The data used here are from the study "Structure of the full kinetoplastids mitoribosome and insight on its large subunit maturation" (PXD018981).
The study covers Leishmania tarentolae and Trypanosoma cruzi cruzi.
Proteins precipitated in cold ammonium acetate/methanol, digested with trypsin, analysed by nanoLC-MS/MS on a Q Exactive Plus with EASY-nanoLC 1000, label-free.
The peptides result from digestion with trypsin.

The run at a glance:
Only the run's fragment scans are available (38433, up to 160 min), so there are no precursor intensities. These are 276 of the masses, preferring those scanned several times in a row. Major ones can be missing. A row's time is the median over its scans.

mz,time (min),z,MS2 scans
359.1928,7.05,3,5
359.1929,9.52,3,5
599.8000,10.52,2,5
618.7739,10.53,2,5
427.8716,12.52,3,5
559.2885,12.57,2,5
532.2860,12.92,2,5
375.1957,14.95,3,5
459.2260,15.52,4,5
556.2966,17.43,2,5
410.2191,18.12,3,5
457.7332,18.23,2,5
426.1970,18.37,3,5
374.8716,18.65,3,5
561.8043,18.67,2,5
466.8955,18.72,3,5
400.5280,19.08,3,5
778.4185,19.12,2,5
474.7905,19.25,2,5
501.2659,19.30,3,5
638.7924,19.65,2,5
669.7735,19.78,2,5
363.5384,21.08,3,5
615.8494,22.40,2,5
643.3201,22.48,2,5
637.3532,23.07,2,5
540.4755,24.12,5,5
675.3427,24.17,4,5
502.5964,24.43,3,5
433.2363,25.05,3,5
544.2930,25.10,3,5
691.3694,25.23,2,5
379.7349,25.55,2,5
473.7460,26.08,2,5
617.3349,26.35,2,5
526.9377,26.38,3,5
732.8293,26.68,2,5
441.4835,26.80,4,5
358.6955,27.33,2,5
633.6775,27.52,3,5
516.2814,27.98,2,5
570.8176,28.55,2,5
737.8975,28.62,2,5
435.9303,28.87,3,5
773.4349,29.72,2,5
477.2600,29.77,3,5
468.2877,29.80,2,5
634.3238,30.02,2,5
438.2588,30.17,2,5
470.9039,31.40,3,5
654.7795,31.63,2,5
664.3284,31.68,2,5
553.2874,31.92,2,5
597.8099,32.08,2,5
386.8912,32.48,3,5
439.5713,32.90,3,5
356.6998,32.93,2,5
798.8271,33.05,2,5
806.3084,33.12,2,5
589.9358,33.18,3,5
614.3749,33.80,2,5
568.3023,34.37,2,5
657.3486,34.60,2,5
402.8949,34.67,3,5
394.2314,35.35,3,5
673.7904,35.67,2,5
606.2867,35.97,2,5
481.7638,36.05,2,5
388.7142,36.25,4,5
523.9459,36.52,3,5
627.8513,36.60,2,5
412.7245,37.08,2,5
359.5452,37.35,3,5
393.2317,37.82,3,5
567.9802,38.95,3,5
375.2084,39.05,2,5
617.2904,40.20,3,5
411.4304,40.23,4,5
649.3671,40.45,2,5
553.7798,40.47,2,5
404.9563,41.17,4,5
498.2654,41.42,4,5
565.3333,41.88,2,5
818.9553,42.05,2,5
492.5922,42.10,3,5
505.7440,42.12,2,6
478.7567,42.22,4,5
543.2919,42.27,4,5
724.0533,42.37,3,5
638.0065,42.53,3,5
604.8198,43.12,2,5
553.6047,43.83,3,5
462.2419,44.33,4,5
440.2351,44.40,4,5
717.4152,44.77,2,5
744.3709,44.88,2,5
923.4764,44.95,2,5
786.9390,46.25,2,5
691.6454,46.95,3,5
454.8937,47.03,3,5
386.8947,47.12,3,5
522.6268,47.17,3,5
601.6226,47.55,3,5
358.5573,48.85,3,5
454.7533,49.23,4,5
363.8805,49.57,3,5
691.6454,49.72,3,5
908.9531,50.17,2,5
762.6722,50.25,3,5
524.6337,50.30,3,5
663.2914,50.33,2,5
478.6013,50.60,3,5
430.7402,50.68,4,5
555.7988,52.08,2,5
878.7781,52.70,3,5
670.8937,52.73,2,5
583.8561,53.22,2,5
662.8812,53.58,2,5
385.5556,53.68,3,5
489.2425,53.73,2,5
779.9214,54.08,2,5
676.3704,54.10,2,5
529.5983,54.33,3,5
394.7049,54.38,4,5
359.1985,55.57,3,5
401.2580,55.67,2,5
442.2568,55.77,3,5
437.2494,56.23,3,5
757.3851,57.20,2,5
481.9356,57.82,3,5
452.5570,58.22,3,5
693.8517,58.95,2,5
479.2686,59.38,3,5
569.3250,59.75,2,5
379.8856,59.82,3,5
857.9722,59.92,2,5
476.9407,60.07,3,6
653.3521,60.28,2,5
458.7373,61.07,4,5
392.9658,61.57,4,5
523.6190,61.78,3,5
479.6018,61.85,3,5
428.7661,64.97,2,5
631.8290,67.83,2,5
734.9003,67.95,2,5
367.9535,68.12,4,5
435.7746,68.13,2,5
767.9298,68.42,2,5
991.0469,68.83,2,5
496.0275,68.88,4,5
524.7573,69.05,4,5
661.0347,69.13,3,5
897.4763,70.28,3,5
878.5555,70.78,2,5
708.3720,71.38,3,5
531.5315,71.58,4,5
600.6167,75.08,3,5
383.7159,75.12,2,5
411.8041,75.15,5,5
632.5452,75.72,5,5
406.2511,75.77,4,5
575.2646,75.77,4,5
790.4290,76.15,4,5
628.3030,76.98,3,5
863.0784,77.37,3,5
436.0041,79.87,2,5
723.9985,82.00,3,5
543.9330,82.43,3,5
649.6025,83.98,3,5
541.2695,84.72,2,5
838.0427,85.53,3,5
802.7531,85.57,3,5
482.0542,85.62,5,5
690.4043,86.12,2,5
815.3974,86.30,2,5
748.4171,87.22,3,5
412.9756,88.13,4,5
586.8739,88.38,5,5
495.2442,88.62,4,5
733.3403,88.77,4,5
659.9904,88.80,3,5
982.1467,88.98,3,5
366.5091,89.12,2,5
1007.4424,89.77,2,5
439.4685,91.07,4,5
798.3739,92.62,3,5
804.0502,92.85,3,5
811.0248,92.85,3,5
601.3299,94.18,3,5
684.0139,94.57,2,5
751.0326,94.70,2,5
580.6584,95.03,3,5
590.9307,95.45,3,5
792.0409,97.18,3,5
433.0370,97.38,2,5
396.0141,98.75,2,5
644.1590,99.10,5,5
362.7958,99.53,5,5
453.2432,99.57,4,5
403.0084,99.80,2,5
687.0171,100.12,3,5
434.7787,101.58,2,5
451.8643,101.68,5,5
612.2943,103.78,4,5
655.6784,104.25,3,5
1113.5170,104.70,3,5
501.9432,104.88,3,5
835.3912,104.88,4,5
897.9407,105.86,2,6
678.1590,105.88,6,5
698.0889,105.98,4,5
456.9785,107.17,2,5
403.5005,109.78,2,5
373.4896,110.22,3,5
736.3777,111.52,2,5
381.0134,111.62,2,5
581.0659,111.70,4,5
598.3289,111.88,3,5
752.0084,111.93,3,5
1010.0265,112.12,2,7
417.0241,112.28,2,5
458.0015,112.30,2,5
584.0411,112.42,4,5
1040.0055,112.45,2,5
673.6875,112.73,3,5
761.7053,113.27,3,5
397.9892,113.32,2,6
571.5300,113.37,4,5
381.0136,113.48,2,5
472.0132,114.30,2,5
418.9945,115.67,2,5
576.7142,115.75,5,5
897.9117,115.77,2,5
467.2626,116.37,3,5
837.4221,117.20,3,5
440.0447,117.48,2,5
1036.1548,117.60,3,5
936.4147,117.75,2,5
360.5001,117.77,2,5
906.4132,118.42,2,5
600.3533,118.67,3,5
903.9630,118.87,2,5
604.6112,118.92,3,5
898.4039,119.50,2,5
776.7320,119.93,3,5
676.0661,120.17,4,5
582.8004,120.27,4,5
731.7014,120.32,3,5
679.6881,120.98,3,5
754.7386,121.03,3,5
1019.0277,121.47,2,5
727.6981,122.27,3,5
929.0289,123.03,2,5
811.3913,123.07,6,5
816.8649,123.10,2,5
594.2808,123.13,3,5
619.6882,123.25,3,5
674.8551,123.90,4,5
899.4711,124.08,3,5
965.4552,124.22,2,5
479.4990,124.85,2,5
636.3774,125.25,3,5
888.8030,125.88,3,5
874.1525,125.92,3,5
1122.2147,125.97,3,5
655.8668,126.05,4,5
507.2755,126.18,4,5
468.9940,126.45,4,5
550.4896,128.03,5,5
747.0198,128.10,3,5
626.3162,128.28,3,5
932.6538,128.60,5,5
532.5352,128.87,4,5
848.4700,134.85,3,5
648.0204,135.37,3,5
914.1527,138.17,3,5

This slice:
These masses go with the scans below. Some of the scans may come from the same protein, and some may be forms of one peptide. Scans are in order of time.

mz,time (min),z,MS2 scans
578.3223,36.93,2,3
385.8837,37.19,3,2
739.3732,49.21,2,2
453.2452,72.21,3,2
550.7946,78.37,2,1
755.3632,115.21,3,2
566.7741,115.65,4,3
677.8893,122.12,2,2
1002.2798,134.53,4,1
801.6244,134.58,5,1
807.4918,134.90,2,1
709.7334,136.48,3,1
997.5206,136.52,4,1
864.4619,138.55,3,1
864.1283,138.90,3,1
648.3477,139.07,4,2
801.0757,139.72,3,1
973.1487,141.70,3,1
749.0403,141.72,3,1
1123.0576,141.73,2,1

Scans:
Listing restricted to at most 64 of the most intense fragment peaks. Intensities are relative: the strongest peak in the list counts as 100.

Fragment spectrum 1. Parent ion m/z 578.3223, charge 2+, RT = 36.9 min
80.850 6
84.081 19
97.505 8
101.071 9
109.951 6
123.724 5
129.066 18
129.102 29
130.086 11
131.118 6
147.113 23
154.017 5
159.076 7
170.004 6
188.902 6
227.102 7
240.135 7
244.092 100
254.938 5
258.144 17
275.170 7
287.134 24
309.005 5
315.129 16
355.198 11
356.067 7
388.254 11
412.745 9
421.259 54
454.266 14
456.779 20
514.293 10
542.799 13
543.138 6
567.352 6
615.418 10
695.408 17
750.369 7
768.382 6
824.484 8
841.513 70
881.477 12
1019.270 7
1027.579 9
Possible sequences:
1. AGDAPEKVLQK (confidence 0.99)
From: Uncharacterized protein (C3747_22g74, A0A2V2XCZ8, Trypanosoma cruzi)
Peak assignments: 147.113 y1 +K | 275.170 y2 +Q | 388.254 y3 +L | 615.418 y5 +KV | 841.513 y7 +PE | 421.259 y7++ | 456.779 y8++ +A | 1027.579 y9 +D | 514.293 y9++ | 542.799 y10++ +G | 129.066 b2 +AG | 244.092 b3 +D | 315.129 b4 +A | 768.382 b8 | 881.477 b9 +L | 129.102 y1-H2O | 130.086 y1-NH3 | 258.144 y2-NH3 | 824.484 y7-NH3 | 412.745 y7-NH3++ | 750.369 b8-H2O | 101.071 a2 | 287.134 a4 | 227.102 internal PE | 355.198 internal PEK | 454.266 internal PEKV | 567.352 internal PEKVL | 695.408 internal PEKVLQ | 84.081 imm(K-NH3)

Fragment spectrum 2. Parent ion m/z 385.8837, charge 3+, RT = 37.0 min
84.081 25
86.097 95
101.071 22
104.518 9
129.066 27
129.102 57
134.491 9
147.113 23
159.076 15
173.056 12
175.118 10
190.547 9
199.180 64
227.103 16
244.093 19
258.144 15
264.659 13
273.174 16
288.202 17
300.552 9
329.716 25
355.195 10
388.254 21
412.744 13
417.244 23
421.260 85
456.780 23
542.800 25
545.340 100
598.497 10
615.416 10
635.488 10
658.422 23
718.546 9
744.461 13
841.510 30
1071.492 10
Same neutral mass as scan 1, in a different charge state and at about the same time. The peaks in common include that scan's b3, y1, y3, y5, y7, y7++, y8++ and y10++.
Possible sequences:
1. AGDAPEKVLQK (confidence 0.99)
From: Uncharacterized protein (C3747_22g74, A0A2V2XCZ8, Trypanosoma cruzi)
Peak assignments: 147.113 y1 +K | 388.254 y3 +LQ | 615.416 y5 +KV | 744.461 y6 +E | 841.510 y7 +P | 421.260 y7++ | 456.780 y8++ +A | 542.800 y10++ +GD | 129.066 b2 +AG | 244.093 b3 +D | 129.102 y1-H2O | 258.144 y2-NH3 | 412.744 y7-NH3++ | 101.071 a2 | 173.056 internal GD | 227.103 internal PE | 355.195 internal PEK | 84.081 imm(K-NH3) | 86.097 imm(L/I)

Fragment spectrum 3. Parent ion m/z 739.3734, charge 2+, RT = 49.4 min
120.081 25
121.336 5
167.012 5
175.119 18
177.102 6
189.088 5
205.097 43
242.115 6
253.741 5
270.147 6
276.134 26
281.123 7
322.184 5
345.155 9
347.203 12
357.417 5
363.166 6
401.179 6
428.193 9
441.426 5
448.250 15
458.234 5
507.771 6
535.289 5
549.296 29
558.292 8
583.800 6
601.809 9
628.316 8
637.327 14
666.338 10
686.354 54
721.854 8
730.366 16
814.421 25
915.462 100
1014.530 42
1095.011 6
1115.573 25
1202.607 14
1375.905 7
Possible sequences:
1. FGASTVTQHTTTAR (confidence 0.99)
From: Uncharacterized protein (C3747_22g74, A0A2V2XCZ8, Trypanosoma cruzi)
Peak assignments: 175.119 y1 +R | 347.203 y3 +TA | 448.250 y4 +T | 549.296 y5 +T | 686.354 y6 +H | 814.421 y7 +Q | 915.462 y8 +T | 458.234 y8++ | 1014.530 y9 +V | 507.771 y9++ | 1115.573 y10 +T | 558.292 y10++ | 1202.607 y11 +S | 601.809 y11++ | 637.327 y12++ +A | 205.097 b2 +FG | 276.134 b3 +A | 363.166 b4 +S | 628.316 y12-H2O++ | 345.155 b4-H2O | 177.102 a2 | 730.366 precursor-H2O++ | 189.088 internal ST | 120.081 imm(F)

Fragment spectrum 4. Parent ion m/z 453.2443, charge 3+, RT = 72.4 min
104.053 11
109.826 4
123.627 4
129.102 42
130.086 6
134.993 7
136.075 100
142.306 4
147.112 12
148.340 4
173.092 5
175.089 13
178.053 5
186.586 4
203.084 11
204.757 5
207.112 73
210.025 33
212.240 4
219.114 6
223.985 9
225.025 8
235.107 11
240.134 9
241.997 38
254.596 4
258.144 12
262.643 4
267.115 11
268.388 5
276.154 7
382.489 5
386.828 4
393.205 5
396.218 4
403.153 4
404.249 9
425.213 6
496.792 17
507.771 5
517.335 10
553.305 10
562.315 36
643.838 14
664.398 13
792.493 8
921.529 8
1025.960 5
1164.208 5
Possible sequences:
1. AYMAEKFLKEK (confidence 0.99)
From: Uncharacterized protein (C3747_22g74, A0A2V2XCZ8, Trypanosoma cruzi)
Peak assignments: 147.112 y1 +K | 276.154 y2 +E | 404.249 y3 +K | 517.335 y4 +L | 664.398 y5 +F | 792.493 y6 +K | 921.529 y7 +E | 496.792 y8++ +A | 562.315 y9++ +M | 643.838 y10++ +Y | 235.107 b2 +AY | 129.102 y1-H2O | 130.086 y1-NH3 | 258.144 y2-H2O | 553.305 y9-H2O++ | 207.112 a2 | 175.089 internal MA-CO | 203.084 internal MA | 104.053 imm(M) | 136.075 imm(Y)

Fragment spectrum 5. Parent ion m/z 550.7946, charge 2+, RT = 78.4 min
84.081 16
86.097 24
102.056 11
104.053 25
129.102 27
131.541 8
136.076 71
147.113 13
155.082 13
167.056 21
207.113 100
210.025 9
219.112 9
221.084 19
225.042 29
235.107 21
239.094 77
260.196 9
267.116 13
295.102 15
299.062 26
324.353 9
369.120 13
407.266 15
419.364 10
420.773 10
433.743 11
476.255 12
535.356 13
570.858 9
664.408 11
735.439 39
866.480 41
Relative to scan 4, the neutral mass is about 257.14 Da lighter. The peaks in common include scan 4's b2 and y1. Shifted by that mass, divided by the ion's charge: that scan's y4 to 260.196 (y2 here), y5 to 407.266 (y3 here), y6 to 535.356 (y4 here), y7 to 664.408 (y5 here), y9++ to 433.743 (y7++ here).
Possible sequences:
1. AYMAEKFLK (confidence 0.99)
From: Uncharacterized protein (C3747_22g74, A0A2V2XCZ8, Trypanosoma cruzi)
Peak assignments: 147.113 y1 +K | 260.196 y2 +L | 407.266 y3 +F | 535.356 y4 +K | 664.408 y5 +E | 735.439 y6 +A | 866.480 y7 +M | 433.743 y7++ | 235.107 b2 +AY | 129.102 y1-H2O | 207.113 a2 | 84.081 imm(K-NH3) | 86.097 imm(L/I) | 102.056 imm(E) | 104.053 imm(M) | 136.076 imm(Y)

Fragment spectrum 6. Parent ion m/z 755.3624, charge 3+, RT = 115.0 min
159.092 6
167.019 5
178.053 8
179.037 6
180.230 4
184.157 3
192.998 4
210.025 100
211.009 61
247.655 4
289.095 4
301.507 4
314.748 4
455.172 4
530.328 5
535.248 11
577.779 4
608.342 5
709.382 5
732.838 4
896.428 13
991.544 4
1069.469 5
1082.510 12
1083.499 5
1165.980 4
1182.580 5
Possible sequences:
1. AAGFKPHMNDIWC[Carbamidomethyl]QLNYAK (confidence 0.90)
From: Uncharacterized protein (C3747_22g74, A0A2V2XCZ8, Trypanosoma cruzi)
Peak assignments: 608.342 y5 | 896.428 y7 +C[Carbamidomethyl]Q | 1082.510 y8 +W | 709.382 b7 | 1069.469 b10 +MND | 535.248 b10++ | 1182.580 b11 +I | 159.092 imm(W)

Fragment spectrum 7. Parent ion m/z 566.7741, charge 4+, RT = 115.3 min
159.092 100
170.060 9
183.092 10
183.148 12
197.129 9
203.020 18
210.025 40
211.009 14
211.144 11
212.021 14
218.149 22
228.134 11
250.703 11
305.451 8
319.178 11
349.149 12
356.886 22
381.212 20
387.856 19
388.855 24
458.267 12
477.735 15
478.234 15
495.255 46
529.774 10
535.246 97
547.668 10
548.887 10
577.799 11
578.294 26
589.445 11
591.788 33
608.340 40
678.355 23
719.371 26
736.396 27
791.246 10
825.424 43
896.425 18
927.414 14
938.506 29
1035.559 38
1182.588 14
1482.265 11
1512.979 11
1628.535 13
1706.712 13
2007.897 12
The same neutral mass as scan 6, in a different charge state and at about the same time. Shared peaks include that scan's b10++, y5 and y7.
Possible sequences:
1. AAGFKPHMNDIWC[Carbamidomethyl]QLNYAK (confidence 0.99)
From: Uncharacterized protein (C3747_22g74, A0A2V2XCZ8, Trypanosoma cruzi)
Peak assignments: 218.149 y2 +AK | 381.212 y3 +Y | 495.255 y4 +N | 608.340 y5 +L | 736.396 y6 +Q | 896.425 y7 +C[Carbamidomethyl] | 477.735 b9++ | 535.246 b10++ +D | 591.788 b11++ +I | 478.234 y4-NH3 | 719.371 y6-NH3 | 228.134 internal LN | 349.149 internal NYA | 159.092 imm(W)

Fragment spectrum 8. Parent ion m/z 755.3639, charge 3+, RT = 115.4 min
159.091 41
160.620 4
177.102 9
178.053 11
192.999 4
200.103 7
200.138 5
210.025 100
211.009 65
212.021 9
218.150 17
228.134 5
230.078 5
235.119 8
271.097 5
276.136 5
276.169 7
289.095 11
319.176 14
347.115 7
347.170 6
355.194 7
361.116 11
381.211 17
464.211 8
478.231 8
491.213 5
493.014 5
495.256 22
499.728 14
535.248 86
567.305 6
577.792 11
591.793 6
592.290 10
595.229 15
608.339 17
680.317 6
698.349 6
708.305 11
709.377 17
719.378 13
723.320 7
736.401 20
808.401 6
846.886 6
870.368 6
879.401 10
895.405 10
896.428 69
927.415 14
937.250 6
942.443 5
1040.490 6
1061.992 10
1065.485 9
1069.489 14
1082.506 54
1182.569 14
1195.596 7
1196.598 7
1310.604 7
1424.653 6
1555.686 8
The same neutral mass as scan 7, at another charge and at about the same time. The peaks in common include scan 7's b10++, b11++, y2, y3, y4, y5, y6 and y7.
Possible sequences:
1. AAGFKPHMNDIWC[Carbamidomethyl]QLNYAK (confidence 0.99)
From: Uncharacterized protein (C3747_22g74, A0A2V2XCZ8, Trypanosoma cruzi)
Peak assignments: 218.150 y2 +AK | 381.211 y3 +Y | 495.256 y4 +N | 608.339 y5 +L | 736.401 y6 +Q | 896.428 y7 +C[Carbamidomethyl] | 1082.506 y8 +W | 1195.596 y9 +I | 1310.604 y10 +D | 1424.653 y11 +N | 1555.686 y12 +M | 846.886 y13++ +H | 895.405 y14++ +P | 200.103 b3 +AAG | 347.170 b4 +F | 709.377 b7 +KPH | 355.194 b7++ | 1069.489 b10 +MND | 535.248 b10++ | 1182.569 b11 +I | 591.793 b11++ | 942.443 b16++ | 200.138 y2-H2O | 478.231 y4-NH3 | 719.378 y6-NH3 | 879.401 y7-NH3 | 1065.485 y8-NH3 | 319.176 a4 | 228.134 internal LN | 230.078 internal ND | 235.119 internal PH | 276.136 internal AGF | 276.169 internal FK | 289.095 internal C[Carbamidomethyl]Q | 347.115 internal WC[Carbamidomethyl] | 361.116 internal MND | 595.229 internal PHMND | 159.091 imm(W) | 1196.598 y9 M+1

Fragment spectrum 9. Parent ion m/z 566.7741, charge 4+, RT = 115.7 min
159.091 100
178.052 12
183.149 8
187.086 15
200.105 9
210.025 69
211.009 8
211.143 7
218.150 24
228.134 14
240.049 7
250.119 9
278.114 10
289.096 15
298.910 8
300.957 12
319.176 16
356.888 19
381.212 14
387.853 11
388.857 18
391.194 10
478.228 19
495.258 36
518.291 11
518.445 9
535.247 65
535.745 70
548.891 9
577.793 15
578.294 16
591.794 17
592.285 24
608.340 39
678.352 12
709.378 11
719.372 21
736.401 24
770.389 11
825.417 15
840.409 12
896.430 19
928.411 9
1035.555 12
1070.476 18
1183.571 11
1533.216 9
Same precursor as scan 7 and at about the same time. Recurring here: that scan's b10++, b11++, y2, y3, y4, y5, y6 and y7.
Possible sequences:
1. AAGFKPHMNDIWC[Carbamidomethyl]QLNYAK (confidence 0.99)
From: Uncharacterized protein (C3747_22g74, A0A2V2XCZ8, Trypanosoma cruzi)
Peak assignments: 218.150 y2 +AK | 381.212 y3 +Y | 495.258 y4 +N | 608.340 y5 +L | 736.401 y6 +Q | 896.430 y7 +C[Carbamidomethyl] | 200.105 b3 +AAG | 709.378 b7 | 840.409 b8 +M | 535.247 b10++ +ND | 591.794 b11++ +I | 478.228 y4-NH3 | 719.372 y6-NH3 | 228.134 internal LN | 250.119 internal NY-CO | 278.114 internal NY | 289.096 internal C[Carbamidomethyl]Q | 159.091 imm(W) | 535.745 b10++ M+1

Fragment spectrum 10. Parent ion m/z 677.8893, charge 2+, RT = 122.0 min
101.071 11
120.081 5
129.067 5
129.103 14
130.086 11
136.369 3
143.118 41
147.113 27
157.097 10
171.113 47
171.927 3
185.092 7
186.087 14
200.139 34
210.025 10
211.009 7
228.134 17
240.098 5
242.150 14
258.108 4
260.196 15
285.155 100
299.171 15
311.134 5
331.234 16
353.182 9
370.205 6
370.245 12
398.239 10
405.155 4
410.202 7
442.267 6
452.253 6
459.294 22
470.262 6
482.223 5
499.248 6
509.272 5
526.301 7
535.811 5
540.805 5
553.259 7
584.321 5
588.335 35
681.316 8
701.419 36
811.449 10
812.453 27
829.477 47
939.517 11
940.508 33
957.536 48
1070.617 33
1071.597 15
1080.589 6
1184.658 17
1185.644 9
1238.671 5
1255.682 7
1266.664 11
Possible sequences:
1. VANLQQLEQALK (confidence 0.99)
From: Uncharacterized protein (C3747_22g74, A0A2V2XCZ8, Trypanosoma cruzi)
Peak assignments: 147.113 y1 +K | 260.196 y2 +L | 331.234 y3 +A | 459.294 y4 +Q | 588.335 y5 +E | 701.419 y6 +L | 829.477 y7 +Q | 957.536 y8 +Q | 1070.617 y9 +L | 535.811 y9++ | 1184.658 y10 +N | 171.113 b2 +VA | 285.155 b3 +N | 398.239 b4 +L | 526.301 b5 +Q | 129.103 y1-H2O | 130.086 y1-NH3 | 442.267 y4-NH3 | 812.453 y7-NH3 | 939.517 y8-H2O | 940.508 y8-NH3 | 470.262 y8-H2O++ | 584.321 y10-NH3++ | 1238.671 y11-NH3 | 509.272 b5-NH3 | 143.118 a2 | 370.245 a4 | 186.087 internal AN | 200.139 internal NL-CO | 228.134 internal NL | 240.098 internal EQ-H2O | 242.150 internal LQ | 258.108 internal EQ | 299.171 internal ANL | 499.248 internal QQLE | 101.071 imm(Q)

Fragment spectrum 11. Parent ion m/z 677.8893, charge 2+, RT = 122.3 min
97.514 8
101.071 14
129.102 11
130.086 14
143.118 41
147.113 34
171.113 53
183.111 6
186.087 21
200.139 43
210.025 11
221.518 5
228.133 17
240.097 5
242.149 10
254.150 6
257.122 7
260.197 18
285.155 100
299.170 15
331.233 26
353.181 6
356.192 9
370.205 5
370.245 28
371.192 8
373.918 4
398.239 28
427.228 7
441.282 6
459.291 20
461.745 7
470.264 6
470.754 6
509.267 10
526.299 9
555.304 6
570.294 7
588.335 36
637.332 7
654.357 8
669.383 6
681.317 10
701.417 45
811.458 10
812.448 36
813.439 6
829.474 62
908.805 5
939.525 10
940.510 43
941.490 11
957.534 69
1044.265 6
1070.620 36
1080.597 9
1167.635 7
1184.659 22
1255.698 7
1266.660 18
The same precursor as scan 10 and at about the same time. Shared peaks include scan 10's y3, y4, y5, y6, y7, y8, y9 and y10.
Possible sequences:
1. VANLQQLEQALK (confidence 0.99)
From: Uncharacterized protein (C3747_22g74, A0A2V2XCZ8, Trypanosoma cruzi)
Peak assignments: 147.113 y1 +K | 260.197 y2 +L | 331.233 y3 +A | 459.291 y4 +Q | 588.335 y5 +E | 701.417 y6 +L | 829.474 y7 +Q | 957.534 y8 +Q | 1070.620 y9 +L | 1184.659 y10 +N | 1255.698 y11 +A | 171.113 b2 +VA | 285.155 b3 +N | 398.239 b4 +L | 526.299 b5 +Q | 654.357 b6 +Q | 129.102 y1-H2O | 130.086 y1-NH3 | 441.282 y4-H2O | 811.458 y7-H2O | 812.448 y7-NH3 | 939.525 y8-H2O | 940.510 y8-NH3 | 470.264 y8-H2O++ | 470.754 y8-NH3++ | 1167.635 y10-NH3 | 509.267 b5-NH3 | 637.332 b6-NH3 | 143.118 a2 | 370.245 a4 | 186.087 internal AN | 200.139 internal NL-CO | 228.133 internal NL | 242.149 internal LQ | 257.122 internal QQ | 299.170 internal ANL | 353.181 internal QLE-H2O | 356.192 internal NLQ | 370.205 internal LQQ | 371.192 internal QLE | 427.228 internal ANLQ | 101.071 imm(Q)

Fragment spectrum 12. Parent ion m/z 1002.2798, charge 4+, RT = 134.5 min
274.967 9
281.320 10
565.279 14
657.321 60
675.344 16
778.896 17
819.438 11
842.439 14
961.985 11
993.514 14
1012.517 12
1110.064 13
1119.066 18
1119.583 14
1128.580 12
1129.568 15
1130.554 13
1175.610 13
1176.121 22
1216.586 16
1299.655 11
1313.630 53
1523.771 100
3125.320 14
Possible sequences:
1. QAKPAEYIAFHDALQQQTLTLIPLPSPSVWHYGGAR isolated at M+2 (confidence 0.60)
2. none of these (confidence 0.40)
From: Uncharacterized protein (C3747_22g74, A0A2V2XCZ8, Trypanosoma cruzi), if the peptide is right
Peak assignments: 565.279 y10++ | 1216.586 y11 +S | 1313.630 y12 +P | 657.321 y12++ | 1523.771 y14 +PL | 1119.583 b10 | 1119.066 b20-H2O++ | 1175.610 b21-H2O++ | 1176.121 b21-H2O++ M+1

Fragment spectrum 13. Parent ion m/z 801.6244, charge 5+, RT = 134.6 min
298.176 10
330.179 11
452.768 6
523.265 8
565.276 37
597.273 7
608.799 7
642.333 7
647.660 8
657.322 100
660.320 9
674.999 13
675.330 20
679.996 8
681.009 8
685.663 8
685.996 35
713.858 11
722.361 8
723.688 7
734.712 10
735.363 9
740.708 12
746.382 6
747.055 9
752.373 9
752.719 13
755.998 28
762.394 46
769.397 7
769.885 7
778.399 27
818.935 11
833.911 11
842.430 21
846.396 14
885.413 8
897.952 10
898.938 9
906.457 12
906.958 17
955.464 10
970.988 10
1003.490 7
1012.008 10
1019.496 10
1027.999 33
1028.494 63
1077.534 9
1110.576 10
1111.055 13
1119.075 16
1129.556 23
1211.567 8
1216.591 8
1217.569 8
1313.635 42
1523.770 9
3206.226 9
Possible sequences:
1. QAKPAEYIAFHDALQQQTLTLIPLPSPSVWHYGGAR (confidence 0.90)
From: Uncharacterized protein (C3747_22g74, A0A2V2XCZ8, Trypanosoma cruzi)
Peak assignments: 523.265 y5 | 660.320 y6 +H | 846.396 y7 +W | 1129.556 y10 +PSV | 565.276 y10++ | 1216.591 y11 +S | 608.799 y11++ | 1313.635 y12 +P | 657.322 y12++ | 713.858 y13++ +L | 1523.770 y14 +P | 762.394 y14++ | 818.935 y15++ +I | 778.399 b14++ | 842.430 b15++ +Q | 906.457 b16++ +Q | 681.009 b18+++ +QT | 1077.534 b19++ +L | 752.373 b20+++ +T | 769.397 b14-H2O++ | 769.885 b14-NH3++ | 833.911 b15-NH3++ | 897.952 b16-NH3++ | 1012.008 b18-H2O++ | 1119.075 b20-H2O++ | 298.176 internal LPS | 906.958 b16++ M+1

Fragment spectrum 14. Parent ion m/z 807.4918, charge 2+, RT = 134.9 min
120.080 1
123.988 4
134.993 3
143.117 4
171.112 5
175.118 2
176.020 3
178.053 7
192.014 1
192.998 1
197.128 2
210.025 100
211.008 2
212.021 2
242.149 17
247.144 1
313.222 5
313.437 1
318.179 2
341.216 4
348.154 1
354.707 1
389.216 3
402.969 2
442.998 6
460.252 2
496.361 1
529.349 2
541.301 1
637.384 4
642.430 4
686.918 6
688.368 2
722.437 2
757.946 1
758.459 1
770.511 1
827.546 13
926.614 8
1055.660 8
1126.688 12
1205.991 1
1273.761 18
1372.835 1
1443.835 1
Possible sequences:
1. VAAVFAEVGKILLQR (confidence 0.99)
From: Uncharacterized protein (C3747_22g74, A0A2V2XCZ8, Trypanosoma cruzi)
Peak assignments: 175.118 y1 +R | 529.349 y4 +LLQ | 642.430 y5 +I | 827.546 y7 +GK | 926.614 y8 +V | 1055.660 y9 +E | 1126.688 y10 +A | 1273.761 y11 +F | 637.384 y11++ | 1372.835 y12 +V | 686.918 y12++ | 722.437 y13++ +A | 757.946 y14++ +A | 171.112 b2 +VA | 242.149 b3 +A | 341.216 b4 +V | 688.368 b7 +FAE | 143.117 a2 | 313.222 a4 | 247.144 internal VF | 318.179 internal AVF | 348.154 internal FAE | 389.216 internal AAVF | 120.080 imm(F)

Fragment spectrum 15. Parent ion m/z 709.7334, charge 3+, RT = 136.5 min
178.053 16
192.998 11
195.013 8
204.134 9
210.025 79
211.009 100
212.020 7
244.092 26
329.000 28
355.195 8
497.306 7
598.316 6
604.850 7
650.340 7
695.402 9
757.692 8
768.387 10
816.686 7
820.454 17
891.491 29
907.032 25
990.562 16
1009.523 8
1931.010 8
Compared with scan 1, the neutral mass is about 971.55 Da heavier. Shared peaks include that scan's b3 and b8. Shifted by that mass, divided by the ion's charge: that scan's y7++ to 907.032 (y17++ here).
Possible sequences:
1. AGDAPEKVLQKVAAVFAEVGK (confidence 0.90)
From: Uncharacterized protein (C3747_22g74, A0A2V2XCZ8, Trypanosoma cruzi)
Peak assignments: 204.134 y2 +GK | 820.454 y8 | 891.491 y9 +A | 990.562 y10 +V | 907.032 y17++ | 244.092 b3 +AGD | 768.387 b8 | 1009.523 b10 +LQ | 355.195 internal PEK | 695.402 internal PEKVLQ

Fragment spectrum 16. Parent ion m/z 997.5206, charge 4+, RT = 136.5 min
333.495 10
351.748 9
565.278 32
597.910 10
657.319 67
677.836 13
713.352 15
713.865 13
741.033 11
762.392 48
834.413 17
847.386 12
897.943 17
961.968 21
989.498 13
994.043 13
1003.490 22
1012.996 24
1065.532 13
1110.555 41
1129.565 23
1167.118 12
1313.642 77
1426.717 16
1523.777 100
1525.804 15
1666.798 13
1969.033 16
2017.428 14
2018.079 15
Against scan 13, the neutral mass is about 17.03 Da lighter. Shared peaks include that scan's y10, y10++, y12, y12++, y13++, y14 and y14++. Shifted by that mass, divided by the ion's charge: scan 13's b16++ to 897.943.
Possible sequences:
1. [Gln->pyro-Glu]-QAKPAEYIAFHDALQQQTLTLIPLPSPSVWHYGGAR (confidence 0.90)
From: Uncharacterized protein (C3747_22g74, A0A2V2XCZ8, Trypanosoma cruzi)
Peak assignments: 1129.565 y10 | 565.278 y10++ | 1313.642 y12 +PS | 657.319 y12++ | 1426.717 y13 +L | 713.865 y13++ | 1523.777 y14 +P | 762.392 y14++ | 677.836 b12++ | 713.352 b13++ +A | 1666.798 b15 +LQ | 897.943 b16++ +Q | 961.968 b17++ +Q | 1003.490 b18-H2O++ | 1110.555 b20-H2O++ | 1167.118 b21-H2O++

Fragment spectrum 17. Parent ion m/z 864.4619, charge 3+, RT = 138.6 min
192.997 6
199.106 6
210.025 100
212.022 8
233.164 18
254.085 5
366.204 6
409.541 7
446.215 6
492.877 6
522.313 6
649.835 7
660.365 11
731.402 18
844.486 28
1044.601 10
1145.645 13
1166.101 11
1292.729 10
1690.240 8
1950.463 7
Possible sequences:
1. FLPLSHEAQQFFTTVLAEDLKR isolated at M+1 (confidence 0.90)
From: Uncharacterized protein (C3747_22g74, A0A2V2XCZ8, Trypanosoma cruzi)
Peak assignments: 660.365 y5 | 731.402 y6 +A | 366.204 y6++ | 844.486 y7 +L | 1044.601 y9 +TV | 1145.645 y10 +T | 1292.729 y11 +F | 649.835 b11++ | 233.164 a2

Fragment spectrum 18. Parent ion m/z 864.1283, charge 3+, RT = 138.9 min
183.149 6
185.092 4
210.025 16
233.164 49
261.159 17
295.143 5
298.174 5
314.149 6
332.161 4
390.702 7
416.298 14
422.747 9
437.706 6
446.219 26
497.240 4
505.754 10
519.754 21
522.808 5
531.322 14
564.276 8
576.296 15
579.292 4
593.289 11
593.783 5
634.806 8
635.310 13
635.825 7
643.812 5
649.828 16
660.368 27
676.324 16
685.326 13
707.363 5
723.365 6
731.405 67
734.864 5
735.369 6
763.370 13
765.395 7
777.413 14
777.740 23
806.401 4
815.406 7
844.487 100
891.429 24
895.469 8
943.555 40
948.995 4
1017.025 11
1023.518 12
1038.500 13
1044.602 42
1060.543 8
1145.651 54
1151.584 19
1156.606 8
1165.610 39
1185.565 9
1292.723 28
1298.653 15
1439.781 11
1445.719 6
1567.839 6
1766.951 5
Possible sequences:
1. FLPLSHEAQQFFTTVLAEDLKR (confidence 0.99)
From: Uncharacterized protein (C3747_22g74, A0A2V2XCZ8, Trypanosoma cruzi)
Peak assignments: 416.298 y3 +LKR | 531.322 y4 +D | 660.368 y5 +E | 731.405 y6 +A | 844.487 y7 +L | 422.747 y7++ | 943.555 y8 +V | 1044.602 y9 +T | 522.808 y9++ | 1145.651 y10 +T | 1292.723 y11 +F | 1439.781 y12 +F | 1567.839 y13 +Q | 1766.951 y15 +AQ | 1017.025 y17++ +HE | 1060.543 y18++ +S | 1165.610 y20++ +PL | 777.413 y20+++ | 261.159 b2 +FL | 895.469 b8 | 1023.518 b9 +Q | 1151.584 b10 +Q | 576.296 b10++ | 1298.653 b11 +F | 649.828 b11++ | 1445.719 b12 +F | 723.365 b12++ | 1156.606 y20-H2O++ | 815.406 b14-H2O++ | 233.164 a2 | 295.143 internal FF | 298.174 internal PLS | 497.240 internal FFTT | 564.276 internal PLSHE | 635.310 internal PLSHEA | 777.740 y20+++ M+1

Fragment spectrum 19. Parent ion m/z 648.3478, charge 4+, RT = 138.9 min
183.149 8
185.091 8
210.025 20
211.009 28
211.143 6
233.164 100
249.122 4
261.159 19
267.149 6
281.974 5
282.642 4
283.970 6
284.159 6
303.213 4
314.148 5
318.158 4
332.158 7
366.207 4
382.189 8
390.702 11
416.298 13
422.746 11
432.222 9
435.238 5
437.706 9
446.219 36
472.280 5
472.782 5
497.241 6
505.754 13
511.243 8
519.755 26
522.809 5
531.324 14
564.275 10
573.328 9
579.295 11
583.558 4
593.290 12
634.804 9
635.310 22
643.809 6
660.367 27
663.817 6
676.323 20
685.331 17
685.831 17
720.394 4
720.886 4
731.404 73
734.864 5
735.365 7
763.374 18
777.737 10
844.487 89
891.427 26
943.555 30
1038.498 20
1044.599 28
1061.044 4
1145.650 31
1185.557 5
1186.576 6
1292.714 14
Same neutral mass as scan 18, at another charge and at about the same time. Shared peaks include scan 18's y6, y7, y7++, y8, y9, y9++, y10 and y11.
Possible sequences:
1. FLPLSHEAQQFFTTVLAEDLKR (confidence 0.99)
From: Uncharacterized protein (C3747_22g74, A0A2V2XCZ8, Trypanosoma cruzi)
Peak assignments: 303.213 y2 +KR | 416.298 y3 +L | 531.324 y4 +D | 660.367 y5 +E | 731.404 y6 +A | 366.207 y6++ | 844.487 y7 +L | 422.746 y7++ | 943.555 y8 +V | 472.280 y8++ | 1044.599 y9 +T | 522.809 y9++ | 1145.650 y10 +T | 573.328 y10++ | 1292.714 y11 +F | 720.394 y12++ +F | 261.159 b2 +FL | 233.164 a2 | 183.149 internal LP-CO | 211.143 internal LP | 249.122 internal FT | 497.241 internal FFTT | 564.275 internal PLSHE | 635.310 internal PLSHEA | 472.782 y8++ M+1

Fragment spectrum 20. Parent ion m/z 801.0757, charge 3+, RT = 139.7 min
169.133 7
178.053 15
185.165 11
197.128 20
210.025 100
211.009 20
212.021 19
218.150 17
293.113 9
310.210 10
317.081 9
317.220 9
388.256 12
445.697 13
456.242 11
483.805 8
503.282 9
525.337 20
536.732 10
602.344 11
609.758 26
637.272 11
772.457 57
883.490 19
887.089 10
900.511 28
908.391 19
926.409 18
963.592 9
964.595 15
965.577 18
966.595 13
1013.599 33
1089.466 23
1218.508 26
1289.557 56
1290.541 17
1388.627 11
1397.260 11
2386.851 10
Possible sequences:
1. RAMYDTTSYEAVLQGIVDAVAK (confidence 0.99)
From: Uncharacterized protein (C3747_22g74, A0A2V2XCZ8, Trypanosoma cruzi)
Peak assignments: 218.150 y2 +AK | 317.220 y3 +V | 388.256 y4 +A | 503.282 y5 +D | 602.344 y6 +V | 772.457 y8 +GI | 900.511 y9 +Q | 1013.599 y10 +L | 637.272 b5 | 926.409 b8 +TTS | 1089.466 b9 +Y | 1218.508 b10 +E | 609.758 b10++ | 1289.557 b11 +A | 1388.627 b12 +V | 883.490 y9-NH3 | 908.391 b8-H2O | 536.732 b9-NH3++ | 293.113 internal YE

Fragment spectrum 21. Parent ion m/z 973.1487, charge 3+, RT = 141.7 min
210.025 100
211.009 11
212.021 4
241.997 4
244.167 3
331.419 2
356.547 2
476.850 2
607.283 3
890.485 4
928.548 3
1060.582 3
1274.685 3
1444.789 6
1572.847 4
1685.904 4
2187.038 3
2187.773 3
Possible sequences:
1. AMYDTTSYEAVLQGIVDAVAKGQLDMK (confidence 0.60)
2. none of these (confidence 0.40)
From: Uncharacterized protein (C3747_22g74, A0A2V2XCZ8, Trypanosoma cruzi), if the peptide is right
Peak assignments: 890.485 y8 | 1060.582 y10 +AV | 1274.685 y12 +VD | 1444.789 y14 +GI | 1572.847 y15 +Q | 1685.904 y16 +L

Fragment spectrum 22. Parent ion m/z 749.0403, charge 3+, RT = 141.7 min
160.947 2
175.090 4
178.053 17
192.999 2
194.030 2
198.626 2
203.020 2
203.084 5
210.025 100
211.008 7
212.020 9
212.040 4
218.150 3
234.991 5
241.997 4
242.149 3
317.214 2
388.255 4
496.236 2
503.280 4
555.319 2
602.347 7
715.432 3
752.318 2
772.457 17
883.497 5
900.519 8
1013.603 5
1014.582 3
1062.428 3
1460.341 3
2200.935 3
Compared with scan 20, the neutral mass is about 156.11 Da lighter. Shared peaks include scan 20's y2, y3, y4, y5, y6, y8, y9 and y10.
Possible sequences:
1. AMYDTTSYEAVLQGIVDAVAK (confidence 0.99)
From: Uncharacterized protein (C3747_22g74, A0A2V2XCZ8, Trypanosoma cruzi)
Peak assignments: 218.150 y2 +AK | 317.214 y3 +V | 388.255 y4 +A | 503.280 y5 +D | 602.347 y6 +V | 715.432 y7 +I | 772.457 y8 +G | 900.519 y9 +Q | 1013.603 y10 +L | 203.084 b2 +AM | 1062.428 b9 | 883.497 y9-NH3 | 175.090 a2 | 242.149 internal AVA

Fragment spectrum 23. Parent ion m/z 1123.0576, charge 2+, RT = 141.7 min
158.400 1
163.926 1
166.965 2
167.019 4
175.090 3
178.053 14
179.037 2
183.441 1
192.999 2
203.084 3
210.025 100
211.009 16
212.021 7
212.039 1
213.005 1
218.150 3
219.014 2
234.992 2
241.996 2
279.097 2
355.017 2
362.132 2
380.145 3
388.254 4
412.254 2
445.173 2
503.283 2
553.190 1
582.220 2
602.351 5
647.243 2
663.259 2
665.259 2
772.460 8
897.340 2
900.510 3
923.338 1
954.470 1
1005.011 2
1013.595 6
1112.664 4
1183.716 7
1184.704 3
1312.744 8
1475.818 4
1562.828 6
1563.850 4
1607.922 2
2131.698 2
Same neutral mass as scan 22, in a different charge state and at about the same time. The peaks in common include scan 22's b2, y2, y4, y5, y6, y8, y9 and y10.
Possible sequences:
1. AMYDTTSYEAVLQGIVDAVAK (confidence 0.99)
From: Uncharacterized protein (C3747_22g74, A0A2V2XCZ8, Trypanosoma cruzi)
Peak assignments: 218.150 y2 +AK | 388.254 y4 +AV | 503.283 y5 +D | 602.351 y6 +V | 772.460 y8 +GI | 900.510 y9 +Q | 1013.595 y10 +L | 1112.664 y11 +V | 1183.716 y12 +A | 1312.744 y13 +E | 1475.818 y14 +Y | 1562.828 y15 +S | 203.084 b2 +AM | 582.220 b5 +YDT | 665.259 b6-H2O | 175.090 a2 | 362.132 internal YDT-H2O | 380.145 internal YDT | 412.254 internal AVLQ

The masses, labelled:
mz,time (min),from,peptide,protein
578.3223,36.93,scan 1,AGDAPEKVLQK,Uncharacterized protein (A0A2V2XCZ8)
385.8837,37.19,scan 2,AGDAPEKVLQK,Uncharacterized protein (A0A2V2XCZ8)
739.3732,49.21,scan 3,FGASTVTQHTTTAR,Uncharacterized protein (A0A2V2XCZ8)
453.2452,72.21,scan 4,AYMAEKFLKEK,Uncharacterized protein (A0A2V2XCZ8)
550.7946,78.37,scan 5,AYMAEKFLK,Uncharacterized protein (A0A2V2XCZ8)
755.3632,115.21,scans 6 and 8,AAGFKPHMNDIWC[Carbamidomethyl]QLNYAK,Uncharacterized protein (A0A2V2XCZ8)
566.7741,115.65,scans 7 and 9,AAGFKPHMNDIWC[Carbamidomethyl]QLNYAK,Uncharacterized protein (A0A2V2XCZ8)
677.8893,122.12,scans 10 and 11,VANLQQLEQALK,Uncharacterized protein (A0A2V2XCZ8)
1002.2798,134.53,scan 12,QAKPAEYIAFHDALQQQTLTLIPLPSPSVWHYGGAR isolated at M+2 (uncertain),"Uncharacterized protein (A0A2V2XCZ8), if the peptide is right"
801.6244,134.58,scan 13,QAKPAEYIAFHDALQQQTLTLIPLPSPSVWHYGGAR,Uncharacterized protein (A0A2V2XCZ8)
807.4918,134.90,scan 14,VAAVFAEVGKILLQR,Uncharacterized protein (A0A2V2XCZ8)
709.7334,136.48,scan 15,AGDAPEKVLQKVAAVFAEVGK,Uncharacterized protein (A0A2V2XCZ8)
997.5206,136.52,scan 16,[Gln->pyro-Glu]-QAKPAEYIAFHDALQQQTLTLIPLPSPSVWHYGGAR,Uncharacterized protein (A0A2V2XCZ8)
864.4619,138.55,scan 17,FLPLSHEAQQFFTTVLAEDLKR isolated at M+1,Uncharacterized protein (A0A2V2XCZ8)
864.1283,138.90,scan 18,FLPLSHEAQQFFTTVLAEDLKR,Uncharacterized protein (A0A2V2XCZ8)
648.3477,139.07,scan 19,FLPLSHEAQQFFTTVLAEDLKR,Uncharacterized protein (A0A2V2XCZ8)
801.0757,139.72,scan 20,RAMYDTTSYEAVLQGIVDAVAK,Uncharacterized protein (A0A2V2XCZ8)
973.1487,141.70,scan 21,AMYDTTSYEAVLQGIVDAVAKGQLDMK (uncertain),"Uncharacterized protein (A0A2V2XCZ8), if the peptide is right"
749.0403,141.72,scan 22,AMYDTTSYEAVLQGIVDAVAK,Uncharacterized protein (A0A2V2XCZ8)
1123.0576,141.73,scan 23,AMYDTTSYEAVLQGIVDAVAK,Uncharacterized protein (A0A2V2XCZ8)

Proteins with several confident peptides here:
- Scans 1, 2, 3, 4, 5, 6, 7, 8, 9, 10, 11, 13, 14, 15, 16, 17, 18, 19, 20, 22 and 23: 12 peptides of Uncharacterized protein (C3747_22g74, A0A2V2XCZ8, Trypanosoma cruzi). These scans cover residues 194-252, 260-307, 415-436 and 443-475 of its 1152 residues. Scans 12 and 21 may belong here too.